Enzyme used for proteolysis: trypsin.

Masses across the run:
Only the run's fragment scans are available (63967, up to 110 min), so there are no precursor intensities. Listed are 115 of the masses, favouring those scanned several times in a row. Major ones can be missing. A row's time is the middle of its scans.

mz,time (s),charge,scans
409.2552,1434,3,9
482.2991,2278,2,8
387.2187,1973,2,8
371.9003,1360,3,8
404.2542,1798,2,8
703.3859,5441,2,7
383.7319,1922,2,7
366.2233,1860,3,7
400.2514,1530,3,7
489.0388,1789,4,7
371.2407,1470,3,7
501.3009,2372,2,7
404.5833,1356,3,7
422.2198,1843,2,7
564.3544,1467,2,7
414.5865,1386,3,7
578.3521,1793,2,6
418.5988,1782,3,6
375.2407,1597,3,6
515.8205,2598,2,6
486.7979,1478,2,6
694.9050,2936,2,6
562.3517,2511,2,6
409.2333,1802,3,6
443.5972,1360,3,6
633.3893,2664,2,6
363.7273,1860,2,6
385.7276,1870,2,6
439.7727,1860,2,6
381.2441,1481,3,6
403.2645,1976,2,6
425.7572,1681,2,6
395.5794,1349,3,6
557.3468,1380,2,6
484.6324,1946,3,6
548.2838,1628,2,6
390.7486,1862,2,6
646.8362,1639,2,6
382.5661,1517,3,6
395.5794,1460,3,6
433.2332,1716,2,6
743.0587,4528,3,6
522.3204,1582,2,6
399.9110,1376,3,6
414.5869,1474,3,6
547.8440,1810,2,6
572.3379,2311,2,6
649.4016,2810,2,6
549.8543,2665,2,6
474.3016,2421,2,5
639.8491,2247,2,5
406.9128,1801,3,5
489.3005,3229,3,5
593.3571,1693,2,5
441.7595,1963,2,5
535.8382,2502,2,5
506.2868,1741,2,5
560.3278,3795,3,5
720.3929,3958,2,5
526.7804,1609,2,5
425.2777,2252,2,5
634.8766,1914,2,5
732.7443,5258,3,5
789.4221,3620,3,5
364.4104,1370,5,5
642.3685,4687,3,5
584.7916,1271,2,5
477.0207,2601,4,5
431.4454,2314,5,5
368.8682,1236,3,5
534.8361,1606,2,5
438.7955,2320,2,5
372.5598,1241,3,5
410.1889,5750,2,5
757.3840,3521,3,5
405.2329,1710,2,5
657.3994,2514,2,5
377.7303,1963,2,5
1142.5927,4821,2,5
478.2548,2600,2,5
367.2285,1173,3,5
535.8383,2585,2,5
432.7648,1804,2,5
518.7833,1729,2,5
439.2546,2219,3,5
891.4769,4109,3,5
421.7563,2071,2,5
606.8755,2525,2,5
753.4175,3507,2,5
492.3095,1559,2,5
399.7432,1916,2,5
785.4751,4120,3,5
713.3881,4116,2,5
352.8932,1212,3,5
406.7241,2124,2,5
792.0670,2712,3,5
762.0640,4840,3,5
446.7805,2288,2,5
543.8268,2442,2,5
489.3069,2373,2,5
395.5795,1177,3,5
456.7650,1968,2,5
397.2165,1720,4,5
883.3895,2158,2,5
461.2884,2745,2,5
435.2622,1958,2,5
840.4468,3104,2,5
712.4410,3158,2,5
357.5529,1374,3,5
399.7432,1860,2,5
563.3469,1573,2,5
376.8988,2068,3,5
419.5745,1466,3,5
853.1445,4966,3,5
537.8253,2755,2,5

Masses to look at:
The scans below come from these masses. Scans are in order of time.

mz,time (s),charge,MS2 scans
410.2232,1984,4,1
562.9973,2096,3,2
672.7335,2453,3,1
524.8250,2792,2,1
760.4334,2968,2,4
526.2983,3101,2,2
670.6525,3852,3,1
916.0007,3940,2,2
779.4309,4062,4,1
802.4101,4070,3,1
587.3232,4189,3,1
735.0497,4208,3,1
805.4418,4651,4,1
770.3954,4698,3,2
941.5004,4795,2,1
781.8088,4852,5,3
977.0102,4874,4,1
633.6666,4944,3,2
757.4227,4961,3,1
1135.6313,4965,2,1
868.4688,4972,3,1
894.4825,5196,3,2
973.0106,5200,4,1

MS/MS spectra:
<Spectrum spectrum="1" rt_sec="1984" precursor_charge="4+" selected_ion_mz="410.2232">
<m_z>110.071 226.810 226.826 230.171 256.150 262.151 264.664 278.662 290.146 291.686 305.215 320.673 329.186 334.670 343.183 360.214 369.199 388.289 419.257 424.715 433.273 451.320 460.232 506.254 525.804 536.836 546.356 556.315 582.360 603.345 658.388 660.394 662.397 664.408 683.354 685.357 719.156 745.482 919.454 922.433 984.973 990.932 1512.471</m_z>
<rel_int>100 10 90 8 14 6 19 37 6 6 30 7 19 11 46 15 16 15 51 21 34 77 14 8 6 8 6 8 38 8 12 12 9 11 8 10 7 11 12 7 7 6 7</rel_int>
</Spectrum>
Peptide: (tmtpro)-NHEYAHMK(tmtpro), high
Annotation: imm(H) = 110.071, b2^2 = 278.662, y2^2 = 291.686, intact tag = 305.215, b3-17^2 = 334.670, b3^2 = 343.183, y3^2 = 360.214, b1 = 419.257, b4^2 = 424.715, y1 = 451.320, b5^2 = 460.232, b2 = 556.315, y2 = 582.360, b3 = 685.357, b5 = 919.454

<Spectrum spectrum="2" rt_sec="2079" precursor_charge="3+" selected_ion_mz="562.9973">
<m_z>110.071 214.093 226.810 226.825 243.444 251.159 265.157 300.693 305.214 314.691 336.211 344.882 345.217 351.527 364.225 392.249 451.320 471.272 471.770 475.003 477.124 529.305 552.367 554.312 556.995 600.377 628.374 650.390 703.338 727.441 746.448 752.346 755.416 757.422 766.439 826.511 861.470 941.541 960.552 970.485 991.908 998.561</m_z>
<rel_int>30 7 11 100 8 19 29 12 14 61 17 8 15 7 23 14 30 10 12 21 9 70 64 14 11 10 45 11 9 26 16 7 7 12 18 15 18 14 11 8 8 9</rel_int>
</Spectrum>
Peptide: (tmtpro)-SHVVVN(deam)GHTK(tmtpro), high
Annotation: imm(H) = 110.071, b2^2 = 265.157, intact tag = 305.214, b3^2 = 314.691, y3-18^2 = 336.211, y3^2 = 345.217, b4^2 = 364.225, b1 = 392.249, y1 = 451.320, b6^2 = 471.272, y6-18^2 = 471.770, b2 = 529.305, y2 = 552.367, parent-18^3 = 556.995, a3 = 600.377, b3 = 628.374, b4 = 727.441, y4 = 746.448, b5 = 826.511, y5 = 861.470, b6 = 941.541, y6 = 960.552, b7 = 998.561

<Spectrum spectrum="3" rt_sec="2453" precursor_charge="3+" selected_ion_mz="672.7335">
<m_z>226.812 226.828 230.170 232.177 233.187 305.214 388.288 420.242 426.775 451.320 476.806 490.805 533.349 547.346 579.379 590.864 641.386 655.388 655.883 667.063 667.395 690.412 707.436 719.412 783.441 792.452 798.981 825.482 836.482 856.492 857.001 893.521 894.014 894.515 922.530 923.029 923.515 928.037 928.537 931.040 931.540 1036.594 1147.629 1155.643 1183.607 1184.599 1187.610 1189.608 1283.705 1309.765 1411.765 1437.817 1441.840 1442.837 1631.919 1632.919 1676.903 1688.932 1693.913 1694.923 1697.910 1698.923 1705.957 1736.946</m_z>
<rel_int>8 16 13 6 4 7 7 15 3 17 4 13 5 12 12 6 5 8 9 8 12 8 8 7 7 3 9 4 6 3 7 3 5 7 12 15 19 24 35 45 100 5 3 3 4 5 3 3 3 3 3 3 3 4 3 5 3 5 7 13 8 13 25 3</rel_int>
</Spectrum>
Peptide: (tmtpro)-DK(tmtpro)QLSEQQK(tmtpro), high
Annotation: intact tag = 305.214, b1 = 420.242, b2^2 = 426.775, y1 = 451.320, b3^2 = 490.805, b4^2 = 547.346, y2 = 579.379, b5^2 = 590.864, b6^2 = 655.388, b6^2+i = 655.883, parent-17^3 = 667.063, parent-17^3+i = 667.395, y3-17 = 690.412, y3 = 707.436, b7^2 = 719.412, b8^2 = 783.441, y8^2 = 798.981, y4 = 836.482, y5 = 923.515, y6 = 1036.594, y7-17 = 1147.629, b6 = 1309.765, b7 = 1437.817

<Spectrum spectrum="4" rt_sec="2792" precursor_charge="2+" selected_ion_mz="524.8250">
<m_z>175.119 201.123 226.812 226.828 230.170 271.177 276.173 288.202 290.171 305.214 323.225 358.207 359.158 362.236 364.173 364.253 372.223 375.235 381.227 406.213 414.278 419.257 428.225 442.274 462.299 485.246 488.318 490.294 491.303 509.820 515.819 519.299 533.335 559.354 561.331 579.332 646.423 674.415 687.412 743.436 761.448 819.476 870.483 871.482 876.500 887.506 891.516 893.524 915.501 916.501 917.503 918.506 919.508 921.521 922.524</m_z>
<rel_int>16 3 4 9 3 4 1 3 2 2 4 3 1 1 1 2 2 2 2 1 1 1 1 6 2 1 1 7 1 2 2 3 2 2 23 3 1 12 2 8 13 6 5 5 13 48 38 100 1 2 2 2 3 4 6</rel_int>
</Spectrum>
Peptide: (tmtpro)-GGAALSIR, high
Annotation: y1 = 175.119, y2-17 = 271.177, y2 = 288.202, intact tag = 305.214, y3-17 = 358.207, b1 = 362.236, y3 = 375.235, b2 = 419.257, a3 = 462.299, y4 = 488.318, b3 = 490.294, parent-18^2 = 515.819, a4 = 533.335, y5 = 559.354, b4 = 561.331, a5 = 646.423, b5 = 674.415, y7 = 687.412, b6-18 = 743.436, b6 = 761.448

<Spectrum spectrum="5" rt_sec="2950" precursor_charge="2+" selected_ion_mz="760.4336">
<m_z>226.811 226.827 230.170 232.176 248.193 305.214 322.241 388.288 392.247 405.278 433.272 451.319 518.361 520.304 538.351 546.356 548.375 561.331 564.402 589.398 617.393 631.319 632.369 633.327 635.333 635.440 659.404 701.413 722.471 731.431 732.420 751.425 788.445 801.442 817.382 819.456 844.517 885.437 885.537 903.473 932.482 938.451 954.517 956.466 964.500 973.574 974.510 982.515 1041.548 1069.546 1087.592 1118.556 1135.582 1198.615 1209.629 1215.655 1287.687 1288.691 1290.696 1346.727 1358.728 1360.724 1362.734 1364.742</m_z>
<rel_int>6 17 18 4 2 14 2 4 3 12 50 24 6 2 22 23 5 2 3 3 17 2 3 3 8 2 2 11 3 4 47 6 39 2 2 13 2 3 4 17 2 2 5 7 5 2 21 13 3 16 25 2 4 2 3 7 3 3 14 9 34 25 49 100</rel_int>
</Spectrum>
Peptide: (tmtpro)-QLADSYSK(tmtpro), high
Annotation: intact tag = 305.214, a1 = 405.278, b1 = 433.272, y1 = 451.319, a2 = 518.361, y2 = 538.351, b2 = 546.356, a3 = 589.398, b3 = 617.393, y3 = 701.413, b4 = 732.420, parent-18^2 = 751.425, y4 = 788.445, b5-18 = 801.442, b5 = 819.456, y5 = 903.473, a6 = 954.517, b6-18 = 964.500, y6 = 974.510, b6 = 982.515, a7 = 1041.548, b7 = 1069.546, y7 = 1087.592

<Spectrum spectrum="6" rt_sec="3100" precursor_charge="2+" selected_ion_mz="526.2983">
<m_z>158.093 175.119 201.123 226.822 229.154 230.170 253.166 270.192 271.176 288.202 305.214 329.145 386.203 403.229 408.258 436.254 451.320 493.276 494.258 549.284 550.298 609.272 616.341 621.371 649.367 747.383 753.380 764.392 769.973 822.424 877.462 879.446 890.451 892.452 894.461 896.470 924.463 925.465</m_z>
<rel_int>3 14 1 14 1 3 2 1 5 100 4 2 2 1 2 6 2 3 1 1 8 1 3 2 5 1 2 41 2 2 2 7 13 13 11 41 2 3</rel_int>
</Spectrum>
Peptide: (tmtpro)-MGGVDLR, high
Annotation: y1-17 = 158.093, y1 = 175.119, y2-18 = 270.192, y2-17 = 271.176, y2 = 288.202, intact tag = 305.214, internal-GGVD = 329.145, y3-17 = 386.203, y3 = 403.229, a1 = 408.258, b1 = 436.254, b2 = 493.276, b3 = 550.298, y6 = 616.341, a4 = 621.371, b4 = 649.367, b5 = 764.392

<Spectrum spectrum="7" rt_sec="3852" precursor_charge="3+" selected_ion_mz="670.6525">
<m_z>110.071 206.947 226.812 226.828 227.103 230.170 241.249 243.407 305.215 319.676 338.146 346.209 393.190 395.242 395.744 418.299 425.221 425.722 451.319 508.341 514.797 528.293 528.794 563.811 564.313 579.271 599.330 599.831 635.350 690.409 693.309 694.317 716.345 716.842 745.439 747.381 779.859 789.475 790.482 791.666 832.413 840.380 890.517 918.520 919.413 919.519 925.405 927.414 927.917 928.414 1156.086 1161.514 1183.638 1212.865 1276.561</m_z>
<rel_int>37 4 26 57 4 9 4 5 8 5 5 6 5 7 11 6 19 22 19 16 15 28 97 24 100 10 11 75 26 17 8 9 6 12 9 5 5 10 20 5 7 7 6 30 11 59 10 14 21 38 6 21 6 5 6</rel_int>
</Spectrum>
Peptide: (tmtpro)-RDTGDAYSFNWSMR, fairly high
Annotation: intact tag = 305.215, y3 = 393.190, b5^2 = 425.221, y4 = 579.271, y5 = 693.309, b10^2 = 716.345, b5-17 = 832.413, y6 = 840.380, y7 = 927.414, y9 = 1161.514

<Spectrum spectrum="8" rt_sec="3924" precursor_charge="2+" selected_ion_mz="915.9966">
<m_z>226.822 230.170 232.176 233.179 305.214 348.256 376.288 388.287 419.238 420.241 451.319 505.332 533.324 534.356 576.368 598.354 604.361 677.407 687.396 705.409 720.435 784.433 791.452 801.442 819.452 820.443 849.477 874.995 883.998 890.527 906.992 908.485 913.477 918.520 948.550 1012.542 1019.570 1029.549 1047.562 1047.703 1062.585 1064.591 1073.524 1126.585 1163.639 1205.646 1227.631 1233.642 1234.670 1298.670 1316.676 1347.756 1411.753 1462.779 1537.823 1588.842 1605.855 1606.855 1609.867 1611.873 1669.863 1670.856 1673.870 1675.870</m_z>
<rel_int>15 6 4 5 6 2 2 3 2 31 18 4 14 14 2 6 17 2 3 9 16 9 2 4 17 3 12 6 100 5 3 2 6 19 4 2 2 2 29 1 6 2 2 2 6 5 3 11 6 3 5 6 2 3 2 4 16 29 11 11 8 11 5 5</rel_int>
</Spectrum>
Peptide: (tmtpro)-DIATNVEWM(ox)K(tmtpro), high
Annotation: intact tag = 305.214, b1 = 420.241, y1 = 451.319, a2 = 505.332, b2 = 533.324, y2-64 = 534.356, a3 = 576.368, y2 = 598.354, b3 = 604.361, b4-18 = 687.396, b4 = 705.409, y3-64 = 720.435, y3 = 784.433, a5 = 791.452, b5-18 = 801.442, b5 = 819.452, y4-64 = 849.477, parent-64^2 = 883.998, a6 = 890.527, parent-18^2 = 906.992, y4 = 913.477, b6 = 918.520, y5-64 = 948.550, y5 = 1012.542, a7 = 1019.570, b7-18 = 1029.549, b7 = 1047.562, y6-64 = 1062.585, y6 = 1126.585, y7-64 = 1163.639, a8 = 1205.646, y7 = 1227.631, b8 = 1233.642, y8-64 = 1234.670, y8 = 1298.670, b9-64 = 1316.676, y9-64 = 1347.756, y9 = 1411.753

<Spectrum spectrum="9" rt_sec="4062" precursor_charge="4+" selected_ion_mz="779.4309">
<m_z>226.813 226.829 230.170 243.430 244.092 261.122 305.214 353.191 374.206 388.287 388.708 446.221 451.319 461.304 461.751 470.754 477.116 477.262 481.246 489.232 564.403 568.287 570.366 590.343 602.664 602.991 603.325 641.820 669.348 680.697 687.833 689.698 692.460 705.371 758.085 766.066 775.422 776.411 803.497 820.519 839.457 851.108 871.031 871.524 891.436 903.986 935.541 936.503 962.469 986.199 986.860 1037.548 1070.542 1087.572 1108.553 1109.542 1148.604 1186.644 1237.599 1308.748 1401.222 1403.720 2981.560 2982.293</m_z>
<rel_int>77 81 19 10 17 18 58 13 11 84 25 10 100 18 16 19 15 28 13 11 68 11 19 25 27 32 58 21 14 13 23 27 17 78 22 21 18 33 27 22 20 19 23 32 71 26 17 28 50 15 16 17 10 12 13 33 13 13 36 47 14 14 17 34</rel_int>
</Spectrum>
Peptide: (tmtpro)-GDIDAN(deam)AFQHK(tmtpro)PYLDQQLK(tmtpro), low; (tmtpro)-GDIDAN(deam)AFQHK(tmtpro)PYLDQQIK(tmtpro), low
Leucine and isoleucine cannot be told apart here.
Annotation for the leading candidate: internal-DQ = 244.092, internal-PY = 261.122, intact tag = 305.214, internal-PYL = 374.206, y1 = 451.319, b2 = 477.262, internal-PYLD = 489.232, y2 = 564.403, internal-HK(tmtpro) = 570.366, b3 = 590.343, b11^3 = 602.991, b11^3+i = 603.325, b10^2 = 687.833, b13^3 = 689.698, y3 = 692.460, b4 = 705.371, b5 = 776.411, y4-17 = 803.497, y4 = 820.519, b17^3 = 851.108, y9^2 = 871.031, b6 = 891.436, b11^2 = 903.986, y5 = 935.541, b7 = 962.469, b8 = 1109.542, b9 = 1237.599, y8 = 1308.748

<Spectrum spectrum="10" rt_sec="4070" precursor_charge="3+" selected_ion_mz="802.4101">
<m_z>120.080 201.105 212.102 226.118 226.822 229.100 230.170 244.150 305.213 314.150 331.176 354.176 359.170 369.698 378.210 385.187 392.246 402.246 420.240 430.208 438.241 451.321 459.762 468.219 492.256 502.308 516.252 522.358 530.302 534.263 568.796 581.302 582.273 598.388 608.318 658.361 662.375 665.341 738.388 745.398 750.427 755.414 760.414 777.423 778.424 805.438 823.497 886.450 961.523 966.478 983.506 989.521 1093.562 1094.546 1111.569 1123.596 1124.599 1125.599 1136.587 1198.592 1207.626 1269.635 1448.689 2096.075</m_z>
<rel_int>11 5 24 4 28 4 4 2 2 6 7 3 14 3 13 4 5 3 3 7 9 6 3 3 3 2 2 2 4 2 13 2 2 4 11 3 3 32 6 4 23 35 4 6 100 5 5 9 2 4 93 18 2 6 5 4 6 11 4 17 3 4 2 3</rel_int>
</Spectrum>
Peptide: (tmtpro)-SSEGLPNFASQPMPQQNLR, fairly high
Annotation: imm(F) = 120.080, internal-PM-28 = 201.105, internal-PN = 212.102, internal-QP = 226.118, internal-PM = 229.100, intact tag = 305.213, internal-PQQ = 354.176, internal-PNF = 359.170, y6-17^2 = 369.698, y6^2 = 378.210, b1 = 392.246, y3 = 402.246, internal-PNFA = 430.208, internal-PQQN = 468.219, y8^2 = 492.256, y4 = 530.302, internal-PQQNL = 581.302, b3 = 608.318, y5 = 658.361, b4 = 665.341, y6-17 = 738.388, a5 = 750.427, y6 = 755.414, b5-18 = 760.414, b5 = 778.424, y7 = 886.450, a7 = 961.523, y8-17 = 966.478, y8 = 983.506, b7 = 989.521, y9-17 = 1094.546, y9 = 1111.569, b8 = 1136.587, y10 = 1198.592, b9 = 1207.626, y11 = 1269.635

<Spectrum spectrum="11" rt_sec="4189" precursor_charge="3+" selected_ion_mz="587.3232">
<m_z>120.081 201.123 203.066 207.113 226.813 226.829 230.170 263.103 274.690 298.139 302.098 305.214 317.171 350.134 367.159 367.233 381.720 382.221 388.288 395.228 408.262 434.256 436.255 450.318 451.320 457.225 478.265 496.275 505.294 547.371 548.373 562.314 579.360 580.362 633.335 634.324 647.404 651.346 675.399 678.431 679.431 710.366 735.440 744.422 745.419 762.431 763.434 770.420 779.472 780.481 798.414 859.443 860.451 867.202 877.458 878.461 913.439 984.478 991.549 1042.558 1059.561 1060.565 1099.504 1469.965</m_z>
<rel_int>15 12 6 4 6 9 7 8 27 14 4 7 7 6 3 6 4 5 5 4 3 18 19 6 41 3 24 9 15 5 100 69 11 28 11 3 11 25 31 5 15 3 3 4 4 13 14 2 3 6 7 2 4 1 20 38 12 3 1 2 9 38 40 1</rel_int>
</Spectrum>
Peptide: (tmtpro)-MQSFDADIPK(tmtpro), high
Annotation: imm(F) = 120.081, y2^2 = 274.690, internal-DAD = 302.098, intact tag = 305.214, internal-SFD = 350.134, a1 = 408.262, b1 = 436.255, y1 = 451.320, y2 = 548.373, b3-18 = 633.335, b3-17 = 634.324, b3 = 651.346, a4 = 770.420, b4 = 798.414, b5 = 913.439, b6 = 984.478, b7 = 1099.504

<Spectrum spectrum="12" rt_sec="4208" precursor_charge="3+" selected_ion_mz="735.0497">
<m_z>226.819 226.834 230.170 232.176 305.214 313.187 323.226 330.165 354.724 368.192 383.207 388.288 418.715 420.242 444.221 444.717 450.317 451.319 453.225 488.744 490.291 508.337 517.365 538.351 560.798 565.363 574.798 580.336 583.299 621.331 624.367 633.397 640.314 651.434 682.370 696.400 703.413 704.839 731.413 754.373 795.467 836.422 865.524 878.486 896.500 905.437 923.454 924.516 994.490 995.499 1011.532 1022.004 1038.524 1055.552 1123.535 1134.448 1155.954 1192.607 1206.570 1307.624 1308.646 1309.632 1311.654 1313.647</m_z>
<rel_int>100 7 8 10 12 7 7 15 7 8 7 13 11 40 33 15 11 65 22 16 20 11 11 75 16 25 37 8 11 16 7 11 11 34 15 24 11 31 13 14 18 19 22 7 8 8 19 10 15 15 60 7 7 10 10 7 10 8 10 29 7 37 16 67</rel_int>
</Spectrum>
Peptide: (tmtpro)-N(deam)YVTLDHMEVMNK(tmtpro), high
Annotation: intact tag = 305.214, internal-TLD = 330.165, b1 = 420.242, y1 = 451.319, y2 = 565.363, b7^2 = 574.798, b2 = 583.299, b8^2 = 640.314, b3 = 682.370, y3 = 696.400, b9^2 = 704.839, b10^2 = 754.373, y4 = 795.467, b5-18 = 878.486, b5 = 896.500, y5 = 924.516, b6-17 = 994.490, b6-17+i = 995.499, b6 = 1011.532, y6-17 = 1038.524, y6 = 1055.552, y7 = 1192.607, y8 = 1307.624

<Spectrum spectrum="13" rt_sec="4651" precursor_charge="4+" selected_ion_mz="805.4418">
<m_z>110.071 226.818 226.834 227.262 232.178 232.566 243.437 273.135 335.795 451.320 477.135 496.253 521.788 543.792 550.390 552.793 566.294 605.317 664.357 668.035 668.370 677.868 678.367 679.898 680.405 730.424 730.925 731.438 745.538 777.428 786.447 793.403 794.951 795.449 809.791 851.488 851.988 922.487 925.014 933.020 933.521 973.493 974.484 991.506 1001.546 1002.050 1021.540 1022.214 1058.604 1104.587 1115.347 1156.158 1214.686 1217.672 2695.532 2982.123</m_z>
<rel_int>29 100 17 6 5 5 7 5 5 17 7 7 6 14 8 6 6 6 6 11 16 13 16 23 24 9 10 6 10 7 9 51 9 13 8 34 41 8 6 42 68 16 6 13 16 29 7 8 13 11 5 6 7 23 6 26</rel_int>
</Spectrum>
Peptide: (tmtpro)-NSGTEPTIIHYLETPPTRDELVK(tmtpro), high
Annotation: imm(H) = 110.071, y1 = 451.320, y2 = 550.390, b4 = 664.357, y14^3 = 668.035, y14^3+i = 668.370, b10^2 = 677.868, b10^2+i = 678.367, y9^2 = 679.898, y9^2+i = 680.405, y10^2 = 730.424, y10^2+i = 730.925, b5 = 793.403, y11^2 = 794.951, y11^2+i = 795.449, y12^2 = 851.488, y12^2+i = 851.988, y13^2 = 933.020, y13^2+i = 933.521, b7-18 = 973.493, b7-17 = 974.484, b7 = 991.506, y14^2 = 1001.546, y14^2+i = 1002.050, b8 = 1104.587, y17-18^2 = 1156.158, b9 = 1217.672

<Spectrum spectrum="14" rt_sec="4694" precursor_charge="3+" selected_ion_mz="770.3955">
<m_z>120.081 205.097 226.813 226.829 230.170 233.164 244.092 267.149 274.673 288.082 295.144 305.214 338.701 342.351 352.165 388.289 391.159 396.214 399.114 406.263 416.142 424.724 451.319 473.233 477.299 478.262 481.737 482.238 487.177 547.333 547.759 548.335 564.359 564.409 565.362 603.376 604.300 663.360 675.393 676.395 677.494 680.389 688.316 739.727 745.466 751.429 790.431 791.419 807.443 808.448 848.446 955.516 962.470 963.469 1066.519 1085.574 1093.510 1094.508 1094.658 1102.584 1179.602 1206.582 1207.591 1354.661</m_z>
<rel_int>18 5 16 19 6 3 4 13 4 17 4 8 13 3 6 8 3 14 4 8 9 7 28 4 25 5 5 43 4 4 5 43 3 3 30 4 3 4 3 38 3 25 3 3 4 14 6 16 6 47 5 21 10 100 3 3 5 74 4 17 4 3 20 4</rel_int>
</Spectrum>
Peptide: (tmtpro)-TAAQDGDMIFFGADNK(tmtpro), high
Annotation: imm(F) = 120.081, internal-FG = 205.097, internal-QD = 244.092, internal-FF-28 = 267.149, y2-17^2 = 274.673, internal-DGD = 288.082, internal-FF = 295.144, intact tag = 305.214, internal-FFG = 352.165, internal-FGAD = 391.159, y5-17^2 = 396.214, b1 = 406.263, internal-QDGD = 416.142, y1 = 451.319, b2 = 477.299, y6^2 = 478.262, b3 = 548.335, y2 = 565.362, y3-17 = 663.360, b4 = 676.395, y3 = 680.389, y4 = 751.429, y5-18 = 790.431, b5 = 791.419, y5 = 808.448, b6 = 848.446, y6 = 955.516, b7 = 963.469, a8 = 1066.519, b8 = 1094.508, y7 = 1102.584, a9 = 1179.602, b9 = 1207.591, b10 = 1354.661

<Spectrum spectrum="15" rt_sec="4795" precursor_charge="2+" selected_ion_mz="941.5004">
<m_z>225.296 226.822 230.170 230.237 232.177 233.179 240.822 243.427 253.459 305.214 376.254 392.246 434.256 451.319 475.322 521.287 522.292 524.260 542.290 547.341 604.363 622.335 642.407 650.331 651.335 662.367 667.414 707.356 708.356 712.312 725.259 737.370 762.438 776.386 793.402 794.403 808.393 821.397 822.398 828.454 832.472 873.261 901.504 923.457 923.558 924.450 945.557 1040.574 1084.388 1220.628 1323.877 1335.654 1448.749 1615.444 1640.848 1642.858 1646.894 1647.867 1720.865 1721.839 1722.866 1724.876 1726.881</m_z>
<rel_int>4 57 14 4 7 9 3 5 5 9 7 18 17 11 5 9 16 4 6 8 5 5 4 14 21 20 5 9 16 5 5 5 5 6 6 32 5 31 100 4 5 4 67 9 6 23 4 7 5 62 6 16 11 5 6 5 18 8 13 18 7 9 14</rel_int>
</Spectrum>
Peptide: (tmtpro)-EIN(deam)GLIESMSQISR, medium
Annotation: intact tag = 305.214, b1 = 434.256, b2 = 547.341, b3 = 662.367, y7 = 808.393, b5 = 832.472, b6 = 945.557, y11 = 1220.628, y12 = 1335.654, y13 = 1448.749

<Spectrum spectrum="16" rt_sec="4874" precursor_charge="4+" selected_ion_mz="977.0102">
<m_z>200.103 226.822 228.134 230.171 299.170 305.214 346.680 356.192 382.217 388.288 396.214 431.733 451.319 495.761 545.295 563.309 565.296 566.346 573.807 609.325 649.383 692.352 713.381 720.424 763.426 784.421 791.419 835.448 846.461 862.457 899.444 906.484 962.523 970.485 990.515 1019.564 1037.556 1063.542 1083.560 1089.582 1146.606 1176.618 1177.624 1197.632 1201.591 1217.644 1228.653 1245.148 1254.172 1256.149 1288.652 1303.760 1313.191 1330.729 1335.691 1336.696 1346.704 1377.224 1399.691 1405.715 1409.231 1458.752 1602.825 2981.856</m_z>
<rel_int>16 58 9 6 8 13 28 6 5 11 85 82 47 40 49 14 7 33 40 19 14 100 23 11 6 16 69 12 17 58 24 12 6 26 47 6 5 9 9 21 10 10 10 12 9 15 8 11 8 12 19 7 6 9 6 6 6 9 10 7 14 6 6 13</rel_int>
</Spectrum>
Peptide: (tmtpro)-GSNEVAQVGAISANNDK(tmtpro)EIGQMLADAM(ox)DK(tmtpro), high
Annotation: internal-AQ = 200.103, internal-QV = 228.134, internal-VAQ = 299.170, intact tag = 305.214, internal-AQVG = 356.192, y1 = 451.319, b3-18 = 545.295, b3 = 563.309, y2 = 566.346, y3-64 = 649.383, b4 = 692.352, y3 = 713.381, y4-64 = 720.424, a5 = 763.426, y4 = 784.421, b5 = 791.419, y5-64 = 835.448, b6 = 862.457, y5 = 899.444, y6-64 = 906.484, a7 = 962.523, y6 = 970.485, b7 = 990.515, y7-64 = 1019.564, y13^2 = 1037.556, y7 = 1083.560, b8 = 1089.582, b9 = 1146.606, b10 = 1217.644, b19-17^2 = 1245.148, b11 = 1330.729, y19-18^2 = 1335.691, y10 = 1399.691, b14 = 1602.825

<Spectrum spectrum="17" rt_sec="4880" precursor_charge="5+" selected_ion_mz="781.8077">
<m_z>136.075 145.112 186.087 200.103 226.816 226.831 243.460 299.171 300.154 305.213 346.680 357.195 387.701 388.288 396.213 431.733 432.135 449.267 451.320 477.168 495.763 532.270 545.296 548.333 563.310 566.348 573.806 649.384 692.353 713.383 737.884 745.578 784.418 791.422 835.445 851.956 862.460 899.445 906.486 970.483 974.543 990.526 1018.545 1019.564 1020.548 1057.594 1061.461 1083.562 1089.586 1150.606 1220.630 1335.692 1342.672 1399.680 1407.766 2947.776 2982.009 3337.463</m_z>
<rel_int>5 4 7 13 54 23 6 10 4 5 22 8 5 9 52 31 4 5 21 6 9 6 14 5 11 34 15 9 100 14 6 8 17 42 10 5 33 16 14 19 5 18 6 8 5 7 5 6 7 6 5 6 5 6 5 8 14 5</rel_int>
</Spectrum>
Same neutral mass as scan 16, at another charge and at about the same time. The peaks in common include scan 16's y1, y2, y3, y4, y5, y6, y7 and y10.
Peptide: (tmtpro)-GSNEVAQVGAISANNDK(tmtpro)EIGQMLADAM(ox)DK(tmtpro), high
Annotation: internal-AN = 186.087, internal-AQ = 200.103, internal-VAQ = 299.171, internal-EVA = 300.154, intact tag = 305.213, y3^2 = 357.195, b2 = 449.267, y1 = 451.320, b3-18 = 545.296, y2-18 = 548.333, b3 = 563.310, y2 = 566.348, y3-64 = 649.384, b4 = 692.353, y3 = 713.383, y4 = 784.418, b5 = 791.422, y5-64 = 835.445, b6 = 862.460, y5 = 899.445, y6-64 = 906.486, y6 = 970.483, b7 = 990.526, y7-64 = 1019.564, y7 = 1083.562, b8 = 1089.586, y8-64 = 1150.606, y19-18^2 = 1335.692, y9 = 1342.672, y10 = 1399.680

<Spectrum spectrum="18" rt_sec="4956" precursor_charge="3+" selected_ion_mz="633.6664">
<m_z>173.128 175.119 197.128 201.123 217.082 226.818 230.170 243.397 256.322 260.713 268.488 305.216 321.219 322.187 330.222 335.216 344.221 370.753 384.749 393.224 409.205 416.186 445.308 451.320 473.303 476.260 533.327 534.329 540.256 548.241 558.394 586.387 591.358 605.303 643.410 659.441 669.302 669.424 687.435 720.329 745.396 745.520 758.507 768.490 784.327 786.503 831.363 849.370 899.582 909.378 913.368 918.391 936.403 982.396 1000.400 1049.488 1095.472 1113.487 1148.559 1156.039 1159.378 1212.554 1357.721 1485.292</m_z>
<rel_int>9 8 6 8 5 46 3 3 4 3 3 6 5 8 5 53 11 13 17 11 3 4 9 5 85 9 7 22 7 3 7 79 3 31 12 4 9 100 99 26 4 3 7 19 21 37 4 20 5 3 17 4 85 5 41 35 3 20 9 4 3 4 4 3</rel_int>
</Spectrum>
Peptide: (tmtpro)-PALTVLSEDEM(ox)AFR, high
Annotation: internal-TV-28 = 173.128, y1 = 175.119, internal-TV = 201.123, internal-SE = 217.082, intact tag = 305.216, y2 = 322.187, y3 = 393.224, a2 = 445.308, b2 = 473.303, y4-64 = 476.260, y4 = 540.256, y9-18^2 = 548.241, a3 = 558.394, b3 = 586.387, y5-64 = 605.303, a4 = 659.441, y5 = 669.302, b4-18 = 669.424, b4 = 687.435, y6-64 = 720.329, a5 = 758.507, b5-18 = 768.490, y6 = 784.327, b5 = 786.503, y7-64 = 849.370, b6 = 899.582, y7 = 913.368, y8-64 = 936.403, y8-18 = 982.396, y8 = 1000.400, y9-64 = 1049.488, y9-18 = 1095.472, y9 = 1113.487, y10-64 = 1148.559, y10 = 1212.554

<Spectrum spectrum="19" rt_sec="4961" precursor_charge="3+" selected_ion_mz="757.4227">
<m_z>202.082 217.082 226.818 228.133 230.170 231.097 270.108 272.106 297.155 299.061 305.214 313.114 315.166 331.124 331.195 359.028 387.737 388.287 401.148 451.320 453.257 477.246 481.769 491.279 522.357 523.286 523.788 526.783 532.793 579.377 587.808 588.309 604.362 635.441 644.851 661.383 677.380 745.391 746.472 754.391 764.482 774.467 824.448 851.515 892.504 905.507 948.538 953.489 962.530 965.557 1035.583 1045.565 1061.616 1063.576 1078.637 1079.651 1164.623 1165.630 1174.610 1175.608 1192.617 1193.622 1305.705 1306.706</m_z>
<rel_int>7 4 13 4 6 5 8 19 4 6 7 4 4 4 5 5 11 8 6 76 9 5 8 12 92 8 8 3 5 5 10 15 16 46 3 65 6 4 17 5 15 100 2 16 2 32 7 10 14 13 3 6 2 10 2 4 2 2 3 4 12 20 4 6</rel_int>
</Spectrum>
Peptide: (tmtpro)-GELGIMGTELNSELAK(tmtpro), high
Annotation: internal-NS = 202.082, internal-SE = 217.082, internal-LN = 228.133, internal-TE = 231.097, internal-LNS-18 = 297.155, intact tag = 305.214, internal-NSE-18 = 313.114, internal-LNS = 315.166, internal-NSE = 331.124, y1 = 451.320, b2 = 491.279, y2 = 522.357, b3 = 604.362, y3 = 635.441, b4 = 661.383, y4-18 = 746.472, y4 = 764.482, b5 = 774.467, y5 = 851.515, b6 = 905.507, y6-17 = 948.538, b7 = 962.530, y6 = 965.557, a8 = 1035.583, b8-18 = 1045.565, y7-17 = 1061.616, b8 = 1063.576, y7 = 1078.637, a9 = 1164.623, a9+i = 1165.630, b9-18 = 1174.610, b9-18+i = 1175.608, b9 = 1192.617, b10 = 1305.705, b10+i = 1306.706

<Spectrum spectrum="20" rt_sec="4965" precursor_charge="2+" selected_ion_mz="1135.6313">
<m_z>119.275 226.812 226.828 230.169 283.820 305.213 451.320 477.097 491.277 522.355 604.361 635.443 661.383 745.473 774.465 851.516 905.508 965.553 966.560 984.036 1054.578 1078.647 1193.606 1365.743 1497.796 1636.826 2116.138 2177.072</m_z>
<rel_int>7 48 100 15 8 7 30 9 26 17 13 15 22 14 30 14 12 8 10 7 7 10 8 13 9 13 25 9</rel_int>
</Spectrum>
The same neutral mass as scan 19, at another charge and at about the same time. The peaks in common include scan 19's b5, b6, y1, y2, y3, y5, y6 and y7.
Peptide: (tmtpro)-GELGIMGTELNSELAK(tmtpro), high
Annotation: intact tag = 305.213, y1 = 451.320, b2 = 491.277, y2 = 522.355, b3 = 604.361, y3 = 635.443, b4 = 661.383, b5 = 774.465, y5 = 851.516, b6 = 905.508, y6 = 965.553, y7 = 1078.647, y10 = 1365.743

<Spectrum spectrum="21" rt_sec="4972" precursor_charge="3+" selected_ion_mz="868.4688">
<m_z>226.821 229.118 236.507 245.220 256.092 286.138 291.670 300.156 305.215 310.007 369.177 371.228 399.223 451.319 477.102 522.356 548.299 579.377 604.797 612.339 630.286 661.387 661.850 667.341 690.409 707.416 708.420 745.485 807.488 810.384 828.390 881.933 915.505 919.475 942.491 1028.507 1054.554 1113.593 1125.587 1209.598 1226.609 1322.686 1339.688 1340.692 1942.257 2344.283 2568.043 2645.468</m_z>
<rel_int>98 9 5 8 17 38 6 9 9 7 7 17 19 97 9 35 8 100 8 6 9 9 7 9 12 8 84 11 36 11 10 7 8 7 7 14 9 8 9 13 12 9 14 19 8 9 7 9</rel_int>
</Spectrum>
Peptide: LGDLPGNLM(ox)TPTILADSAVEGAK(tmtpro), fairly high; LGDLP(ox)GNLMTPTILADSAVEGAK(tmtpro), very low
These differ only in where the modification sits.
Annotation for the leading candidate: internal-DL = 229.118, b3 = 286.138, internal-TPT = 300.156, intact tag = 305.215, a4 = 371.228, b4 = 399.223, y1 = 451.319, y2 = 522.356, y3 = 579.377, internal-PGNLM(ox)T = 630.286, b7 = 667.341, y4-18 = 690.409, y4 = 708.420, y5 = 807.488, b10 = 1028.507, y18^2 = 1054.554, b12 = 1226.609, b13 = 1339.688, b13+i = 1340.692

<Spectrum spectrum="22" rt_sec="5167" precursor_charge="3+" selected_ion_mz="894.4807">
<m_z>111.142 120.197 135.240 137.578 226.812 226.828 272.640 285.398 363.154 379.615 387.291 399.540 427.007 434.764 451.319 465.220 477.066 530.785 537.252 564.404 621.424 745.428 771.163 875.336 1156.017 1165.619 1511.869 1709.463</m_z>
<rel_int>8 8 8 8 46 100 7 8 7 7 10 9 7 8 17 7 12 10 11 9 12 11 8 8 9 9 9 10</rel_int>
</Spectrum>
Peptide: unknown

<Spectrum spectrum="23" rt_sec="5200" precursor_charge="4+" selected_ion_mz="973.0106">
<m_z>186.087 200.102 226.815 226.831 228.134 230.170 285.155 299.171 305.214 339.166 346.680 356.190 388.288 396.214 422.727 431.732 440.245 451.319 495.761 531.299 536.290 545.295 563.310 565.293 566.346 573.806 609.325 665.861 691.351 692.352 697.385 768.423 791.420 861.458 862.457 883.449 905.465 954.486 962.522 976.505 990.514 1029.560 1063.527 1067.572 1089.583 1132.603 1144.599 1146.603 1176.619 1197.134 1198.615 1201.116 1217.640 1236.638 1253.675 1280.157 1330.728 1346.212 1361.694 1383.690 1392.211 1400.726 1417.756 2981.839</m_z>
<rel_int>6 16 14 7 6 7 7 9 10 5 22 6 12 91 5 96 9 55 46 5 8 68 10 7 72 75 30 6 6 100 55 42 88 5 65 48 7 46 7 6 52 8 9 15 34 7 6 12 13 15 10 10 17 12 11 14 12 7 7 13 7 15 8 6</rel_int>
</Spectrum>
Compared with scan 17, this peptide measures about 15.99 Da lighter. Recurring here: that scan's b3, b4, b5, b6, b7, b8, y1 and y2. Moved by the same mass: that scan's y3 to 697.385, y4 to 768.423, y5 to 883.449, y6 to 954.486, y7 to 1067.572.
Peptide: (tmtpro)-GSNEVAQVGAISANNDK(tmtpro)EIGQMLADAMDK(tmtpro), high
Annotation: internal-AN = 186.087, internal-AQ = 200.102, internal-QV = 228.134, internal-QVG = 285.155, internal-VAQ = 299.171, intact tag = 305.214, internal-AQVG = 356.190, y1 = 451.319, b3-18 = 545.295, b3 = 563.310, y2 = 566.346, b4 = 692.352, y3 = 697.385, y4 = 768.423, b5 = 791.420, b6 = 862.457, y5 = 883.449, y6 = 954.486, a7 = 962.522, b7 = 990.514, y13^2 = 1029.560, y7 = 1067.572, b8 = 1089.583, b17^2 = 1132.603, b9 = 1146.603, b18^2 = 1197.134, y8 = 1198.615, y16^2 = 1201.116, b10 = 1217.640, y17^2 = 1236.638, b19^2 = 1253.675, y18^2 = 1280.157, b11 = 1330.728, b21^2 = 1346.212, y10 = 1383.690, y21-17^2 = 1392.211, y21^2 = 1400.726, b12 = 1417.756

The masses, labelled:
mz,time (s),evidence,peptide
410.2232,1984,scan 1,(tmtpro)-NHEYAHMK(tmtpro)
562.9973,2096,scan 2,(tmtpro)-SHVVVN(deam)GHTK(tmtpro)
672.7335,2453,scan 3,(tmtpro)-DK(tmtpro)QLSEQQK(tmtpro)
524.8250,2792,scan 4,(tmtpro)-GGAALSIR
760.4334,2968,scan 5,(tmtpro)-QLADSYSK(tmtpro)
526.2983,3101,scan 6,(tmtpro)-MGGVDLR
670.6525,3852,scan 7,(tmtpro)-RDTGDAYSFNWSMR
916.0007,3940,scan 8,(tmtpro)-DIATNVEWM(ox)K(tmtpro)
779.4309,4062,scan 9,(tmtpro)-GDIDAN(deam)AFQHK(tmtpro)PYLDQQLK(tmtpro) (I or L uncertain)
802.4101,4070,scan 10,(tmtpro)-SSEGLPNFASQPMPQQNLR
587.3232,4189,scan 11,(tmtpro)-MQSFDADIPK(tmtpro)
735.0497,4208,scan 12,(tmtpro)-N(deam)YVTLDHMEVMNK(tmtpro)
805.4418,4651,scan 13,(tmtpro)-NSGTEPTIIHYLETPPTRDELVK(tmtpro)
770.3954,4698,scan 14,(tmtpro)-TAAQDGDMIFFGADNK(tmtpro)
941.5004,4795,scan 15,(tmtpro)-EIN(deam)GLIESMSQISR (uncertain)
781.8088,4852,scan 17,(tmtpro)-GSNEVAQVGAISANNDK(tmtpro)EIGQMLADAM(ox)DK(tmtpro)
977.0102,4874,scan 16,(tmtpro)-GSNEVAQVGAISANNDK(tmtpro)EIGQMLADAM(ox)DK(tmtpro)
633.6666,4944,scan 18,(tmtpro)-PALTVLSEDEM(ox)AFR
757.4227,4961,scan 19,(tmtpro)-GELGIMGTELNSELAK(tmtpro)
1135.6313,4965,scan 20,(tmtpro)-GELGIMGTELNSELAK(tmtpro)
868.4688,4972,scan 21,LGDLPGNLM(ox)TPTILADSAVEGAK(tmtpro) (site uncertain)
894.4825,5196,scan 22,unlabelled
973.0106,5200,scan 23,(tmtpro)-GSNEVAQVGAISANNDK(tmtpro)EIGQMLADAMDK(tmtpro)